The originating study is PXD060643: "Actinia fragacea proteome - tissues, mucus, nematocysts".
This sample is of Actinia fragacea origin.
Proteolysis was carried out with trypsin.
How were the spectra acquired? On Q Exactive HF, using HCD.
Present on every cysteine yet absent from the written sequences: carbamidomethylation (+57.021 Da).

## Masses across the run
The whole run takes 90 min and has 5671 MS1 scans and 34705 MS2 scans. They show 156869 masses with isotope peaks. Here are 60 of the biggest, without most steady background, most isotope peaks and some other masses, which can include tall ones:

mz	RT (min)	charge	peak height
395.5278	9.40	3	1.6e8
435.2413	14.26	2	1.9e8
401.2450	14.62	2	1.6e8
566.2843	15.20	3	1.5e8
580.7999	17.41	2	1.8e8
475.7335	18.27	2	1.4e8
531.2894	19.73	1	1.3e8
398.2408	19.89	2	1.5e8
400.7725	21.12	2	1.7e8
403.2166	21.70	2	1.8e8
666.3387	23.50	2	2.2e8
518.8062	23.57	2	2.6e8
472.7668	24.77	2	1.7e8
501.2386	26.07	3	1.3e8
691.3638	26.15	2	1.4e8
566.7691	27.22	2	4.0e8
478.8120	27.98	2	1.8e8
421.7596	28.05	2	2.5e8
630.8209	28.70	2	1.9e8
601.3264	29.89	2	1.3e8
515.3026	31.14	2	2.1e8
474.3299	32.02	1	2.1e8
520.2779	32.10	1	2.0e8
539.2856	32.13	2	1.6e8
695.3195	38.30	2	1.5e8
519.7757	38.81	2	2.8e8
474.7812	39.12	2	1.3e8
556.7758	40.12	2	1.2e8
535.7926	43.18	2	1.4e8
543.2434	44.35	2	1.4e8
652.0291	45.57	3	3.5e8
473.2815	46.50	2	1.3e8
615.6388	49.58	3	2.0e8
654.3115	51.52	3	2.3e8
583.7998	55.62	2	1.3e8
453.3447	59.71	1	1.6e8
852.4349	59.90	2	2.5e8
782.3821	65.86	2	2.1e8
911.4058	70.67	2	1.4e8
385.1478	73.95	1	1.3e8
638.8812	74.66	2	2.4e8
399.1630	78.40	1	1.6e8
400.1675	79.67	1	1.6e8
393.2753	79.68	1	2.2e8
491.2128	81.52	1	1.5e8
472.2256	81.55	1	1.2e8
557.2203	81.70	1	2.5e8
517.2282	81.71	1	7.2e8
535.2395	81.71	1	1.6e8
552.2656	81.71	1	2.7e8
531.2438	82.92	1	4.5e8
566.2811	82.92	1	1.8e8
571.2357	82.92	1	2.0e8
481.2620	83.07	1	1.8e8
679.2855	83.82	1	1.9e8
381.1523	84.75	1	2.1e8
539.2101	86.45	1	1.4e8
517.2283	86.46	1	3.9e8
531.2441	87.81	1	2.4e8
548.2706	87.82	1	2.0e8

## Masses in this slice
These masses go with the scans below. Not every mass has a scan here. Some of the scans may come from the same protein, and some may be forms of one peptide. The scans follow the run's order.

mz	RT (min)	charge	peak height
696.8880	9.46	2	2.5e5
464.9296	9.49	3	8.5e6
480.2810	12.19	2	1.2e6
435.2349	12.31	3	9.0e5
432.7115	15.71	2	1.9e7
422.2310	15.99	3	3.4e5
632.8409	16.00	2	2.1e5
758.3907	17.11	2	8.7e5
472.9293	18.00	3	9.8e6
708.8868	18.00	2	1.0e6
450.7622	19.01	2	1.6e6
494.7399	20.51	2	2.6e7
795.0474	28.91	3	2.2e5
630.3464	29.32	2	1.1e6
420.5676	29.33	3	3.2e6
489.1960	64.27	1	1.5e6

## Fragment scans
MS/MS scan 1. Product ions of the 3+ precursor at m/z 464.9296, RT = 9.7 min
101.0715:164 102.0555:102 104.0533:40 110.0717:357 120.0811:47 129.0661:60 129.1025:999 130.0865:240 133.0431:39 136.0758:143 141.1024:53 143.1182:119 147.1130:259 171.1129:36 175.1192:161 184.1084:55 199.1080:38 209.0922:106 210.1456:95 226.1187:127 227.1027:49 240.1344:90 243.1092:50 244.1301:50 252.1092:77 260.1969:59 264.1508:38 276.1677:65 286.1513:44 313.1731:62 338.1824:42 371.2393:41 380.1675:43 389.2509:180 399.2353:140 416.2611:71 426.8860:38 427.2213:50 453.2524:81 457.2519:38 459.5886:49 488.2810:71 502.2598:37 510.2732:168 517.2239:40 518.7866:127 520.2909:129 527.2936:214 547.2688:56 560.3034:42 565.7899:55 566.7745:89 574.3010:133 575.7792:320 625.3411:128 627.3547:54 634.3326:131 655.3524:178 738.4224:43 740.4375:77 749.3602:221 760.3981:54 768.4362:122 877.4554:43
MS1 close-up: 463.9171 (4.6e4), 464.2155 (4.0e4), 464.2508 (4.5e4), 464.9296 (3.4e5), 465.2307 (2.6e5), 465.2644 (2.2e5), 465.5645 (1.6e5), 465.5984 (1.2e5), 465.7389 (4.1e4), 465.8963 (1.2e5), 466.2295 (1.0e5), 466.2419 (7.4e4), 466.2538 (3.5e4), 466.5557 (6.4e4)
Fragment ions:
  147.1130 y1 +K
  488.2810 y4 +NQV
  625.3411 y5 +H
  313.1731 y5++
  738.4224 y6 +L
  286.1513 b2 +RE
  399.2353 b3 +L
  527.2936 b4 +Q
  264.1508 b4++
  655.3524 b5 +Q
  768.4362 b6 +L
  453.2524 b7++ +H
  510.2732 b8++ +N
  574.3010 b9++ +Q
  129.1025 y1-H2O
  130.0865 y1-NH3
  565.7899 b9-NH3++
  371.2393 a3
  627.3547 a5
  740.4375 a6
  380.1675 int HNQ
  101.0715 immonium Q
  102.0555 immonium E
  110.0717 immonium H
Peptide call: RELQQLHNQVK 0.99

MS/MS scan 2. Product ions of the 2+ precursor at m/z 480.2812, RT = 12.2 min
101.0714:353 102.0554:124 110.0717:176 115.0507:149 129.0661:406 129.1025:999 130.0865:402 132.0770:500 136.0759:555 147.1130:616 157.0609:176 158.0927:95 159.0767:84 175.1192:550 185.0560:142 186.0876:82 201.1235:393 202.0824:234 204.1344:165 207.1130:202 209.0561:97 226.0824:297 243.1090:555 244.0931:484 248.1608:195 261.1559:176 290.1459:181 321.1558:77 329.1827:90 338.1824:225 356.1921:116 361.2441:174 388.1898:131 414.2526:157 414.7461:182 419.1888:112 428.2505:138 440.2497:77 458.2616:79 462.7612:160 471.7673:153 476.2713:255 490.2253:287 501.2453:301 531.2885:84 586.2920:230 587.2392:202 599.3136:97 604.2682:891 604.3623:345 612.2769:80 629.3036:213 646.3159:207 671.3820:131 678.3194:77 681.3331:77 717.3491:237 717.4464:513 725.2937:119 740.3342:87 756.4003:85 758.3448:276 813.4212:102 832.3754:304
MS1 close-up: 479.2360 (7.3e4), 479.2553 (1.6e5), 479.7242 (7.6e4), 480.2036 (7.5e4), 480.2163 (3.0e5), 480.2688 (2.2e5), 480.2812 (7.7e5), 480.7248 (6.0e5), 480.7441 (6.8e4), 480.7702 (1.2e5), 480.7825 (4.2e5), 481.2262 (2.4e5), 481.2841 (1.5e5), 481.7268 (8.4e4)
Fragment ions:
  147.1130 y1 +K
  248.1608 y2 +T
  361.2441 y3 +L
  476.2713 y4 +D
  604.3623 y5 +K
  717.4464 y6 +I
  243.1090 b2 +NQ
  356.1921 b3 +I
  599.3136 b5 +KD
  129.1025 y1-H2O
  130.0865 y1-NH3
  458.2616 y4-H2O
  414.2526 y7-H2O++
  414.7461 y7-NH3++
  226.0824 b2-NH3
  338.1824 b3-H2O
  471.7673 precursor-NH3++
  101.0714 immonium Q
Peptide call: NQIKDLTK 0.99

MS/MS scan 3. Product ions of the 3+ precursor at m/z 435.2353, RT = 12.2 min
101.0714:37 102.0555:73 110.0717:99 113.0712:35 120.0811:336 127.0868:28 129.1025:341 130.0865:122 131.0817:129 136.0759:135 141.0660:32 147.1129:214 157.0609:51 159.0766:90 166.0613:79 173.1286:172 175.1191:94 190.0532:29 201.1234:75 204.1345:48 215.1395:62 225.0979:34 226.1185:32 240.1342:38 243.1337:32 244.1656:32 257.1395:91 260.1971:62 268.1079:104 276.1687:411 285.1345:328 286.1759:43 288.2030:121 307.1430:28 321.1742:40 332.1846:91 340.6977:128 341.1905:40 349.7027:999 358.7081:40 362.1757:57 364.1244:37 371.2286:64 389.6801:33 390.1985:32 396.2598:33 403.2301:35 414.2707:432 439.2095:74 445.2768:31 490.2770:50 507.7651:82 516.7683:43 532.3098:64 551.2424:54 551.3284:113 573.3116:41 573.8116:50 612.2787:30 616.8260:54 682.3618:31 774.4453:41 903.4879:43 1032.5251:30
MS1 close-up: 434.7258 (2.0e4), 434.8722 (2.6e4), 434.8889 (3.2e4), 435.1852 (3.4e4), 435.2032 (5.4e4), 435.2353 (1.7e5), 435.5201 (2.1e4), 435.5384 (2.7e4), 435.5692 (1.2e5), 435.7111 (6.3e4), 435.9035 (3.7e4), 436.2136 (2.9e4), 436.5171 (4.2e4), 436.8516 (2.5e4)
Fragment ions:
  147.1129 y1 +K
  445.2768 y4 +GLQ
  532.3098 y5 +S
  774.4453 y7 +NK
  903.4879 y8 +E
  1032.5251 y9 +E
  516.7683 y9++
  573.3116 y10++ +L
  616.8260 y11++ +S
  159.0766 b2 +AS
  129.1025 y1-H2O
  130.0865 y1-NH3
  371.2286 y3-NH3
  507.7651 y9-H2O++
  141.0660 b2-H2O
  131.0817 a2
  244.1656 a3
  101.0714 immonium Q
  102.0555 immonium E
  573.8116 y10++ iso1
Peptide call: ASLEENKSGLQK 0.95 / ASLEENKSGQLK 0.05

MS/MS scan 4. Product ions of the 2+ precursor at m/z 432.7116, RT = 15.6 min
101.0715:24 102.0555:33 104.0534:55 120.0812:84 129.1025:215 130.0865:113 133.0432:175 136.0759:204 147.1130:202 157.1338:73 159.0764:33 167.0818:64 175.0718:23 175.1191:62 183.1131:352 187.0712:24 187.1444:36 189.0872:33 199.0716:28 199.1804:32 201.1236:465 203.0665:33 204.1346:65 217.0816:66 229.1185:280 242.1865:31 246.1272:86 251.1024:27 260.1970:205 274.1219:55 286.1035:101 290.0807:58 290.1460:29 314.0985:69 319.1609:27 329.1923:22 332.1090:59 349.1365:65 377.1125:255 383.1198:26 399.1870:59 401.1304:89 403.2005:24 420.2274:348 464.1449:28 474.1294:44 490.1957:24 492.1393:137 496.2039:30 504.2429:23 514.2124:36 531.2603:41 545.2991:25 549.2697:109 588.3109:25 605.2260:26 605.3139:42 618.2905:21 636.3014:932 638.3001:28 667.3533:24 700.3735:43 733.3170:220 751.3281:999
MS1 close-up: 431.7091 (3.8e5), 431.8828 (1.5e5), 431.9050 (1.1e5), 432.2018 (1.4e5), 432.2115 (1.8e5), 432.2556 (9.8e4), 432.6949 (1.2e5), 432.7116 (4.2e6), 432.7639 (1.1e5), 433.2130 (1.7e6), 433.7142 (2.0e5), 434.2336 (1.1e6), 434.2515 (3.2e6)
Fragment ions:
  147.1130 y1 +K
  260.1970 y2 +L
  420.2274 y3 +C
  549.2697 y4 +E
  636.3014 y5 +S
  751.3281 y6 +D
  229.1185 b2 +LD
  605.2260 b5 +SEC
  129.1025 y1-H2O
  130.0865 y1-NH3
  242.1865 y2-H2O
  403.2005 y3-NH3
  531.2603 y4-H2O
  618.2905 y5-H2O
  733.3170 y6-H2O
  201.1236 a2
  175.0718 int DS-CO
  189.0872 int SE-CO
  199.0716 int SE-H2O
  203.0665 int DS
  217.0816 int SE
  246.1272 int CL-CO
  274.1219 int CL
  290.0807 int EC
  314.0985 int DSE-H2O
  332.1090 int DSE
  377.1125 int SEC
  490.1957 int SECL
  492.1393 int DSEC
  102.0555 immonium E
  133.0432 immonium C(cam)
Peptide call: LDSECLK 0.99

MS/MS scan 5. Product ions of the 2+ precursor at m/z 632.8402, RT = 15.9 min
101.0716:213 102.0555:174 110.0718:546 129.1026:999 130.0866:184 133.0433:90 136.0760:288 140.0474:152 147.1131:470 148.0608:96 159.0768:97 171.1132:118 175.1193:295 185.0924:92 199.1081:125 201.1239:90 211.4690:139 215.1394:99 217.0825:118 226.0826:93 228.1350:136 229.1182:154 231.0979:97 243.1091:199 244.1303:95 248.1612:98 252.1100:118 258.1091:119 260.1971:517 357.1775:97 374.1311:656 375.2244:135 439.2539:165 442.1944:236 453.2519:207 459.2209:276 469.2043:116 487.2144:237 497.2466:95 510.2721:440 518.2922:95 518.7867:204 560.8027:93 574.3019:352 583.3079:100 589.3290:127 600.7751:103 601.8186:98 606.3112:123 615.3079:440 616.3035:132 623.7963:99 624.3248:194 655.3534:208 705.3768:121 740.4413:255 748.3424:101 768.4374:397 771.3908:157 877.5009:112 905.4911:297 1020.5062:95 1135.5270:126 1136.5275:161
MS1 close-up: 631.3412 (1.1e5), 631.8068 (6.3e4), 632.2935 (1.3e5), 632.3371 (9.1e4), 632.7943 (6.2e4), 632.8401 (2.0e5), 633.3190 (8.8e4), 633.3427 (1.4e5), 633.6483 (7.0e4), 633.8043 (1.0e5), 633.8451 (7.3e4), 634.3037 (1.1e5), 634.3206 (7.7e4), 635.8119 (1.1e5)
Relative to scan 1, the neutral mass is about 128.10 Da lighter. The peaks in common include scan 1's b5, b6, b7++, b8++ and b9++. Moved by the same mass: that scan's y5 to 497.2466 (y4 here).
Fragment ions:
  497.2466 y4
  655.3534 b5
  768.4374 b6 +L
  905.4911 b7 +H
  453.2519 b7++
  510.2721 b8++ +N
  574.3019 b9++ +Q
  228.1350 y2-H2O
  229.1182 y2-NH3
  740.4413 a6
  877.5009 a7
  624.3248 precursor-NH3++
  101.0716 immonium Q
  102.0555 immonium E
  110.0718 immonium H
Peptide call: RELQQLHNQV 0.98

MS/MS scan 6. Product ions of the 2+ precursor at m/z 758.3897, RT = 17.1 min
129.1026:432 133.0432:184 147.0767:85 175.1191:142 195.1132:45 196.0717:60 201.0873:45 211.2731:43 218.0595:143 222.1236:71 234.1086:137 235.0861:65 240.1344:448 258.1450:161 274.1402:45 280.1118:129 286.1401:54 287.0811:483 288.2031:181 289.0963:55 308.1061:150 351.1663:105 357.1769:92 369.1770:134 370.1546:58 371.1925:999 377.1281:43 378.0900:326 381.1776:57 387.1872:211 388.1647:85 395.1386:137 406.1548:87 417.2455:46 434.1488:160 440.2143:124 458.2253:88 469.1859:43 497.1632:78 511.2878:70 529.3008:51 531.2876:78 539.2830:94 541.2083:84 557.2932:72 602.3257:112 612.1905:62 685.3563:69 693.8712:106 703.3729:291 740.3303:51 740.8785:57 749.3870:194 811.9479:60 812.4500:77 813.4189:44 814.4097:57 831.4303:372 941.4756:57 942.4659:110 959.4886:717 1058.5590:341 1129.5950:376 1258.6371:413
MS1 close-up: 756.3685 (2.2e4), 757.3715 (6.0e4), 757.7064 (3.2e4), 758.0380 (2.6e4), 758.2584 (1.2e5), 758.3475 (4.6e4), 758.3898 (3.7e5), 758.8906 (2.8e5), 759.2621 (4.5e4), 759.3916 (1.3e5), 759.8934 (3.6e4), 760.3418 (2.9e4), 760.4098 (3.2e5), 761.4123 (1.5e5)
Fragment ions:
  175.1191 y1 +R
  288.2031 y2 +L
  417.2455 y3 +E
  531.2876 y4 +N
  602.3257 y5 +A
  703.3729 y6 +T
  831.4303 y7 +Q
  959.4886 y8 +Q
  1058.5590 y9 +V
  1129.5950 y10 +A
  1258.6371 y11 +E
  693.8712 y12++ +K
  258.1450 b2 +EK
  387.1872 b3 +E
  458.2253 b4 +A
  557.2932 b5 +V
  685.3563 b6 +Q
  814.4097 y7-NH3
  941.4756 y8-H2O
  942.4659 y8-NH3
  240.1344 b2-H2O
  369.1770 b3-H2O
  440.2143 b4-H2O
  539.2830 b5-H2O
  529.3008 a5
  749.3870 precursor-H2O++
  201.0873 int EA
  357.1769 int NEL
Peptide call: EKEAVQQTANELR 0.90

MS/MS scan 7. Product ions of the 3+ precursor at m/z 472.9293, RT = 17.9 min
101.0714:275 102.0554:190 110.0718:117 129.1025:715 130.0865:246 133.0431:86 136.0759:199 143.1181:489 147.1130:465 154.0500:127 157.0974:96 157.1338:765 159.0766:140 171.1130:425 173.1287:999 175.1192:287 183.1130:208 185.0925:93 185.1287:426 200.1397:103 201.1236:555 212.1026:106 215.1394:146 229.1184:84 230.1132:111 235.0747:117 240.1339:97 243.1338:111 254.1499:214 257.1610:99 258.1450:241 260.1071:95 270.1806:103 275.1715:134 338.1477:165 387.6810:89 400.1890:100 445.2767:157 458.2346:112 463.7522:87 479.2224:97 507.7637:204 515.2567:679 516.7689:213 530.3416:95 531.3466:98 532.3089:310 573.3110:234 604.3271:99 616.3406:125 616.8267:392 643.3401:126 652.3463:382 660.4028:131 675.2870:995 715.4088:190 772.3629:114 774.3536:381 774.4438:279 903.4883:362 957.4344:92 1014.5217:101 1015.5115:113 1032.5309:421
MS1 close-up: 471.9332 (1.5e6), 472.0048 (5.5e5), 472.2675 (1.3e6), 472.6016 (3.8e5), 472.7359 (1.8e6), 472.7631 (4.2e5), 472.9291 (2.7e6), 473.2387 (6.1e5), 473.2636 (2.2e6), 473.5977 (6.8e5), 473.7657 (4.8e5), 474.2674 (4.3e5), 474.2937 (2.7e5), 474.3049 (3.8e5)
Against scan 3, the neutral mass is about 113.08 Da heavier. The peaks in common include scan 3's y4, y5, y7, y8, y9, y9++, y10++ and y11++.
Fragment ions:
  147.1130 y1 +K
  275.1715 y2 +Q
  445.2767 y4 +GL
  532.3089 y5 +S
  660.4028 y6 +K
  774.4438 y7 +N
  903.4883 y8 +E
  1032.5309 y9 +E
  516.7689 y9++
  573.3110 y10++ +L
  616.8267 y11++ +S
  652.3463 y12++ +A
  185.1287 b2 +IA
  129.1025 y1-H2O
  130.0865 y1-NH3
  257.1610 y2-H2O
  258.1450 y2-NH3
  1014.5217 y9-H2O
  1015.5115 y9-NH3
  507.7637 y9-H2O++
  254.1499 b3-H2O
  157.1338 a2
  143.1181 int GL-CO
  159.0766 int AS
  171.1130 int GL
  173.1287 int SL-CO
  183.1130 int SL-H2O
  201.1236 int SL
  215.1394 int LE-CO
  243.1338 int LE
  101.0714 immonium Q
  102.0554 immonium E
Peptide call: IASLEENKSGLQK 0.99

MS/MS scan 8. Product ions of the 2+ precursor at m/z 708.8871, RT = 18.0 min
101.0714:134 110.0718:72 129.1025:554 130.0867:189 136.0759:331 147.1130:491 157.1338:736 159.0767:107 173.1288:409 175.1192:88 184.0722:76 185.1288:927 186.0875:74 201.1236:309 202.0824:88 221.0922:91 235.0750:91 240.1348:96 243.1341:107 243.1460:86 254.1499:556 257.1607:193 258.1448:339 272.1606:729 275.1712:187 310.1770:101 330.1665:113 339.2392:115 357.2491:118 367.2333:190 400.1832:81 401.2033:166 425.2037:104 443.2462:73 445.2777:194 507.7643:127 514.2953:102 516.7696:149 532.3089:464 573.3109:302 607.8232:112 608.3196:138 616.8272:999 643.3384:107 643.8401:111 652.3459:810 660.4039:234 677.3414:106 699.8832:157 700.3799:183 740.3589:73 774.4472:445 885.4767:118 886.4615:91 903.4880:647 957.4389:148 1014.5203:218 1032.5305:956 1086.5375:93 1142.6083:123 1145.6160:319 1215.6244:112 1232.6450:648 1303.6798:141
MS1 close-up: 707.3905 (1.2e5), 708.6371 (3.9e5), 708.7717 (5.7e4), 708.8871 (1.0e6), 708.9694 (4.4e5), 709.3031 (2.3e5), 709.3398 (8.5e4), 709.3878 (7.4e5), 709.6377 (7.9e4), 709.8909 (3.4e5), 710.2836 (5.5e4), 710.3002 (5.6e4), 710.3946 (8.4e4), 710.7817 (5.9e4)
The same neutral mass as scan 7, in a different charge state and at about the same time. Recurring here: scan 7's y6, y7, y8, y9, y9++, y10++, y11++ and y12++.
Fragment ions:
  147.1130 y1 +K
  275.1712 y2 +Q
  445.2777 y4 +GL
  532.3089 y5 +S
  660.4039 y6 +K
  774.4472 y7 +N
  903.4880 y8 +E
  1032.5305 y9 +E
  516.7696 y9++
  1145.6160 y10 +L
  573.3109 y10++
  1232.6450 y11 +S
  616.8272 y11++
  1303.6798 y12 +A
  652.3459 y12++
  185.1288 b2 +IA
  272.1606 b3 +S
  885.4767 b8
  1142.6083 b11 +SGL
  129.1025 y1-H2O
  130.0867 y1-NH3
  257.1607 y2-H2O
  258.1448 y2-NH3
  886.4615 y8-NH3
  1014.5203 y9-H2O
  507.7643 y9-H2O++
  1215.6244 y11-NH3
  607.8232 y11-H2O++
  608.3196 y11-NH3++
  643.8401 y12-NH3++
  254.1499 b3-H2O
  367.2333 b4-H2O
  157.1338 a2
  699.8832 precursor-H2O++
  700.3799 precursor-NH3++
  159.0767 int AS
  173.1288 int SL-CO
  201.1236 int SL
  243.1341 int LE
  243.1460 int NK
  330.1665 int SLE
  401.2033 int ASLE
  101.0714 immonium Q
Peptide call: IASLEENKSGLQK 0.99

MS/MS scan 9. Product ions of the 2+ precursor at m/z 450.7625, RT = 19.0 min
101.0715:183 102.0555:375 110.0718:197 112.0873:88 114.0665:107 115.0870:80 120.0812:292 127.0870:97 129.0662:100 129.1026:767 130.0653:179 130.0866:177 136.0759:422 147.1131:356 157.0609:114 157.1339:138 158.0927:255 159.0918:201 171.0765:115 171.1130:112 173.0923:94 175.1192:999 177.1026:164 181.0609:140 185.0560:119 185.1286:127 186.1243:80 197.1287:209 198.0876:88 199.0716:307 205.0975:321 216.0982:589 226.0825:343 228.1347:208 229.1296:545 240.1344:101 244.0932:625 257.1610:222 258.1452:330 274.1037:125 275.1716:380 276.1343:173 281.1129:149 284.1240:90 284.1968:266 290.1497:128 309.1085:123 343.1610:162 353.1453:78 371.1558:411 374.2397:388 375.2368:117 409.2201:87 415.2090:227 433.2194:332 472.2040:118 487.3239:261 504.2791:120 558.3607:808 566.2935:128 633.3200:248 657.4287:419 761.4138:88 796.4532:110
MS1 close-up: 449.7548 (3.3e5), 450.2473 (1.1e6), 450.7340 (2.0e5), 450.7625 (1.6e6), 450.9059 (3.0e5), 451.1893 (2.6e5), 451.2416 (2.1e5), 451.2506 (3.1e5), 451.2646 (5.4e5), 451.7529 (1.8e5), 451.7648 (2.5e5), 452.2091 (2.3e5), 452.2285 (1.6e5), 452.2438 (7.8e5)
Fragment ions:
  147.1131 y1 +K
  275.1716 y2 +Q
  374.2397 y3 +V
  487.3239 y4 +L
  558.3607 y5 +A
  657.4287 y6 +V
  244.0932 b2 +NE
  343.1610 b3 +V
  129.1026 y1-H2O
  130.0866 y1-NH3
  257.1610 y2-H2O
  258.1452 y2-NH3
  226.0825 b2-H2O
  216.0982 a2
  284.1968 int VAL
  101.0715 immonium Q
  102.0555 immonium E
Peptide call: NEVALVQK 0.99

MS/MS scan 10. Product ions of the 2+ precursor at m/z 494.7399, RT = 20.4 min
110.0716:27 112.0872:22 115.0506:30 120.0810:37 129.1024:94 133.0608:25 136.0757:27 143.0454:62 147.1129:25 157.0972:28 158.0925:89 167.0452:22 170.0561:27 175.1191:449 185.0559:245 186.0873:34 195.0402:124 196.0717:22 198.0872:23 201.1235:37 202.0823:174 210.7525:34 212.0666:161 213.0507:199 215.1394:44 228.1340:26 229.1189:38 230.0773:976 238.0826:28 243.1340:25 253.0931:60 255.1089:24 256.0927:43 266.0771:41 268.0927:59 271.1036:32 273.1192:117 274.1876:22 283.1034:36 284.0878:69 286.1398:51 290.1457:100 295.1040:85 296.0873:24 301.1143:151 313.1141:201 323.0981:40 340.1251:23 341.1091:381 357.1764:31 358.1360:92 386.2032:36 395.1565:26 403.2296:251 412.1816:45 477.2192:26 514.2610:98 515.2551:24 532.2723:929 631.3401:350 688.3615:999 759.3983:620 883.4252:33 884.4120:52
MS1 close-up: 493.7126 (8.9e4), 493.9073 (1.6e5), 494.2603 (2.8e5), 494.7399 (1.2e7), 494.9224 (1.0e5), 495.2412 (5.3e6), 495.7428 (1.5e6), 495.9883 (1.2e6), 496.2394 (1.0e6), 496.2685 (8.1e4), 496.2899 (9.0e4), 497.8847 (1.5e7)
Fragment ions:
  175.1191 y1 +R
  290.1457 y2 +D
  403.2296 y3 +I
  532.2723 y4 +E
  631.3401 y5 +V
  688.3615 y6 +G
  759.3983 y7 +A
  230.0773 b2 +DN
  301.1143 b3 +A
  358.1360 b4 +G
  158.0925 y1-NH3
  386.2032 y3-NH3
  514.2610 y4-H2O
  212.0666 b2-H2O
  213.0507 b2-NH3
  283.1034 b3-H2O
  284.0878 b3-NH3
  340.1251 b4-H2O
  341.1091 b4-NH3
  202.0823 a2
  273.1192 a3
  129.1024 int GV-CO
  157.0972 int GV
  186.0873 int NA
  201.1235 int VE-CO
  215.1394 int EI-CO
  228.1340 int AGV
  229.1189 int VE
  243.1340 int EI
  286.1398 int GVE
  357.1764 int AGVE
  112.0872 immonium R-NH3
Peptide call: DNAGVEIDR 0.99

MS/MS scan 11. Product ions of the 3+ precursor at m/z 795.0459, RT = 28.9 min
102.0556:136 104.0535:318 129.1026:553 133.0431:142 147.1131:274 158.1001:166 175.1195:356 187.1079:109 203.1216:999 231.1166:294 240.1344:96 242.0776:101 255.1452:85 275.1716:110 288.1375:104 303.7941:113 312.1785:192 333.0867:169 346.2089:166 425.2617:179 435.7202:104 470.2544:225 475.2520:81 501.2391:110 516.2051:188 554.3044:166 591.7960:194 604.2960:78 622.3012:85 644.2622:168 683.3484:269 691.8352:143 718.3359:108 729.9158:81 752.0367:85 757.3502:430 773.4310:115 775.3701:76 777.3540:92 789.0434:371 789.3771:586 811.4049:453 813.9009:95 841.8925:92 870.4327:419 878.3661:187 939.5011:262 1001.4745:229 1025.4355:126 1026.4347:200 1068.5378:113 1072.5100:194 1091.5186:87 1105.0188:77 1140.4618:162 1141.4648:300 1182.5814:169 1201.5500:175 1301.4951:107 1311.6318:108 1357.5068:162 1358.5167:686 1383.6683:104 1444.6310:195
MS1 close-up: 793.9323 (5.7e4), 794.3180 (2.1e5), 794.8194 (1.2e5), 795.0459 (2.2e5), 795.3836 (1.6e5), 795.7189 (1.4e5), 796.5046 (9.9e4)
Fragment ions:
  175.1195 y1 +R
  312.1785 y2 +H
  425.2617 y3 +L
  554.3044 y4 +E
  683.3484 y5 +E
  811.4049 y6 +Q
  939.5011 y7 +K
  470.2544 y7++
  1068.5378 y8 +E
  1182.5814 y9 +N
  591.7960 y9++
  1311.6318 y10 +E
  691.8352 y11++ +A
  813.9009 y13++ +LM
  752.0367 y18+++
  516.2051 b4
  644.2622 b5 +Q
  757.3502 b6 +L
  870.4327 b7 +L
  435.7202 b7++
  1001.4745 b8 +M
  501.2391 b8++
  1072.5100 b9 +A
  1201.5500 b10 +E
  1444.6310 b12 +NE
  1105.0188 b18++
  841.8925 b14-H2O++
  102.0556 a1
  789.0434 precursor-H2O+++
  789.3771 precursor-NH3+++
  104.0535 immonium M
Peptide call: ERDDQLLMAENEKQEELHR 0.90

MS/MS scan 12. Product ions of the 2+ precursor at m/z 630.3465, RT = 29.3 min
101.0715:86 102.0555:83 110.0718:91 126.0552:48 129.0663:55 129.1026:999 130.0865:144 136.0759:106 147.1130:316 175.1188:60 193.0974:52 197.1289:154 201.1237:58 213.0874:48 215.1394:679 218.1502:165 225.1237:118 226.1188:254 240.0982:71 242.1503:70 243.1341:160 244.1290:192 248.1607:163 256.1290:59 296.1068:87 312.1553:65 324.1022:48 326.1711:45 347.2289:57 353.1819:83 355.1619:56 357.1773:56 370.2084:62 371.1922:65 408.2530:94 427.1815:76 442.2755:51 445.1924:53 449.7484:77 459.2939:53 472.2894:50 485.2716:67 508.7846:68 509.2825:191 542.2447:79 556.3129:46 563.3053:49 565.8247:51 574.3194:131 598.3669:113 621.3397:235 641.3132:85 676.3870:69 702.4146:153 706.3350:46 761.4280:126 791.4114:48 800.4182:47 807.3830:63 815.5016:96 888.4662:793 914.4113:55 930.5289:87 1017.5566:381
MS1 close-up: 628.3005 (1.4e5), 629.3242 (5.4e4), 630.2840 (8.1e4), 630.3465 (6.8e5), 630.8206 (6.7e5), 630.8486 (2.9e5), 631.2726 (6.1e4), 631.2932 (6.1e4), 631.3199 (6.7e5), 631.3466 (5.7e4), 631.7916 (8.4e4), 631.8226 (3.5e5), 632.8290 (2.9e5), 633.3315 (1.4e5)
Fragment ions:
  147.1130 y1 +K
  218.1502 y2 +A
  459.2939 y4 +QL
  574.3194 y5 +D
  702.4146 y6 +K
  815.5016 y7 +L
  408.2530 y7++
  930.5289 y8 +D
  1017.5566 y9 +S
  509.2825 y9++
  565.8247 y10++ +I
  243.1341 b2 +EI
  445.1924 b4 +SD
  129.1026 y1-H2O
  130.0865 y1-NH3
  201.1237 y2-NH3
  556.3129 y5-H2O
  225.1237 b2-H2O
  312.1553 b3-H2O
  427.1815 b4-H2O
  102.0555 a1
  215.1394 a2
  621.3397 precursor-H2O++
  242.1503 int QL
  244.1290 int KD
  357.1773 int DQL
  485.2716 int LKDQ
  101.0715 immonium Q
Peptide call: EISDLKDQLAK 0.99

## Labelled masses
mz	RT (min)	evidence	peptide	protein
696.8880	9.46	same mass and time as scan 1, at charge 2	RELQQLHNQVK	Rootletin-like isoform X2 (A0A6P8HLA1)
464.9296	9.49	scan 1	RELQQLHNQVK	Rootletin-like isoform X2 (A0A6P8HLA1)
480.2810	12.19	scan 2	NQIKDLTK	Rootletin-like isoform X2 (A0A6P8HLA1)
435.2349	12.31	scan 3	ASLEENKSGLQK	Rootletin-like isoform X2 (A0A6P8HLA1)
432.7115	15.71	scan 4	LDSECLK	Rootletin-like isoform X2 (A0A6P8HLA1)
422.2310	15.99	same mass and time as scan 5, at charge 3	RELQQLHNQV	Rootletin-like isoform X2 (A0A6P8HLA1)
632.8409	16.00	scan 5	RELQQLHNQV	Rootletin-like isoform X2 (A0A6P8HLA1)
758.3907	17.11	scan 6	EKEAVQQTANELR	Rootletin-like isoform X2 (A0A6P8HLA1)
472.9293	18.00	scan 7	IASLEENKSGLQK	Rootletin-like isoform X2 (A0A6P8HLA1)
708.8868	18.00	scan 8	IASLEENKSGLQK	Rootletin-like isoform X2 (A0A6P8HLA1)
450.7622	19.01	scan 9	NEVALVQK	Rootletin-like isoform X2 (A0A6P8HLA1)
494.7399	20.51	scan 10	DNAGVEIDR	Rootletin-like isoform X2 (A0A6P8HLA1)
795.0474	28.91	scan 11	ERDDQLLMAENEKQEELHR	Rootletin-like isoform X2 (A0A6P8HLA1)
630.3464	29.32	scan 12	EISDLKDQLAK	Rootletin-like isoform X2 (A0A6P8HLA1)
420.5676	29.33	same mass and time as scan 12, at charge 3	EISDLKDQLAK	Rootletin-like isoform X2 (A0A6P8HLA1)
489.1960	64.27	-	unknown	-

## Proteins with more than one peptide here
- Scans 1, 2, 3, 4, 5, 6, 7, 8, 9, 10, 11 and 12: 11 peptides of Rootletin-like isoform X2 (LOC116290534, A0A6P8HLA1, Actinia tenebrosa). These scans cover residues 1069-1095, 1115-1123, 1169-1176, 1240-1252, 1276-1288, 1309-1319, 1321-1327 and 1331-1341 of its 2150 residues.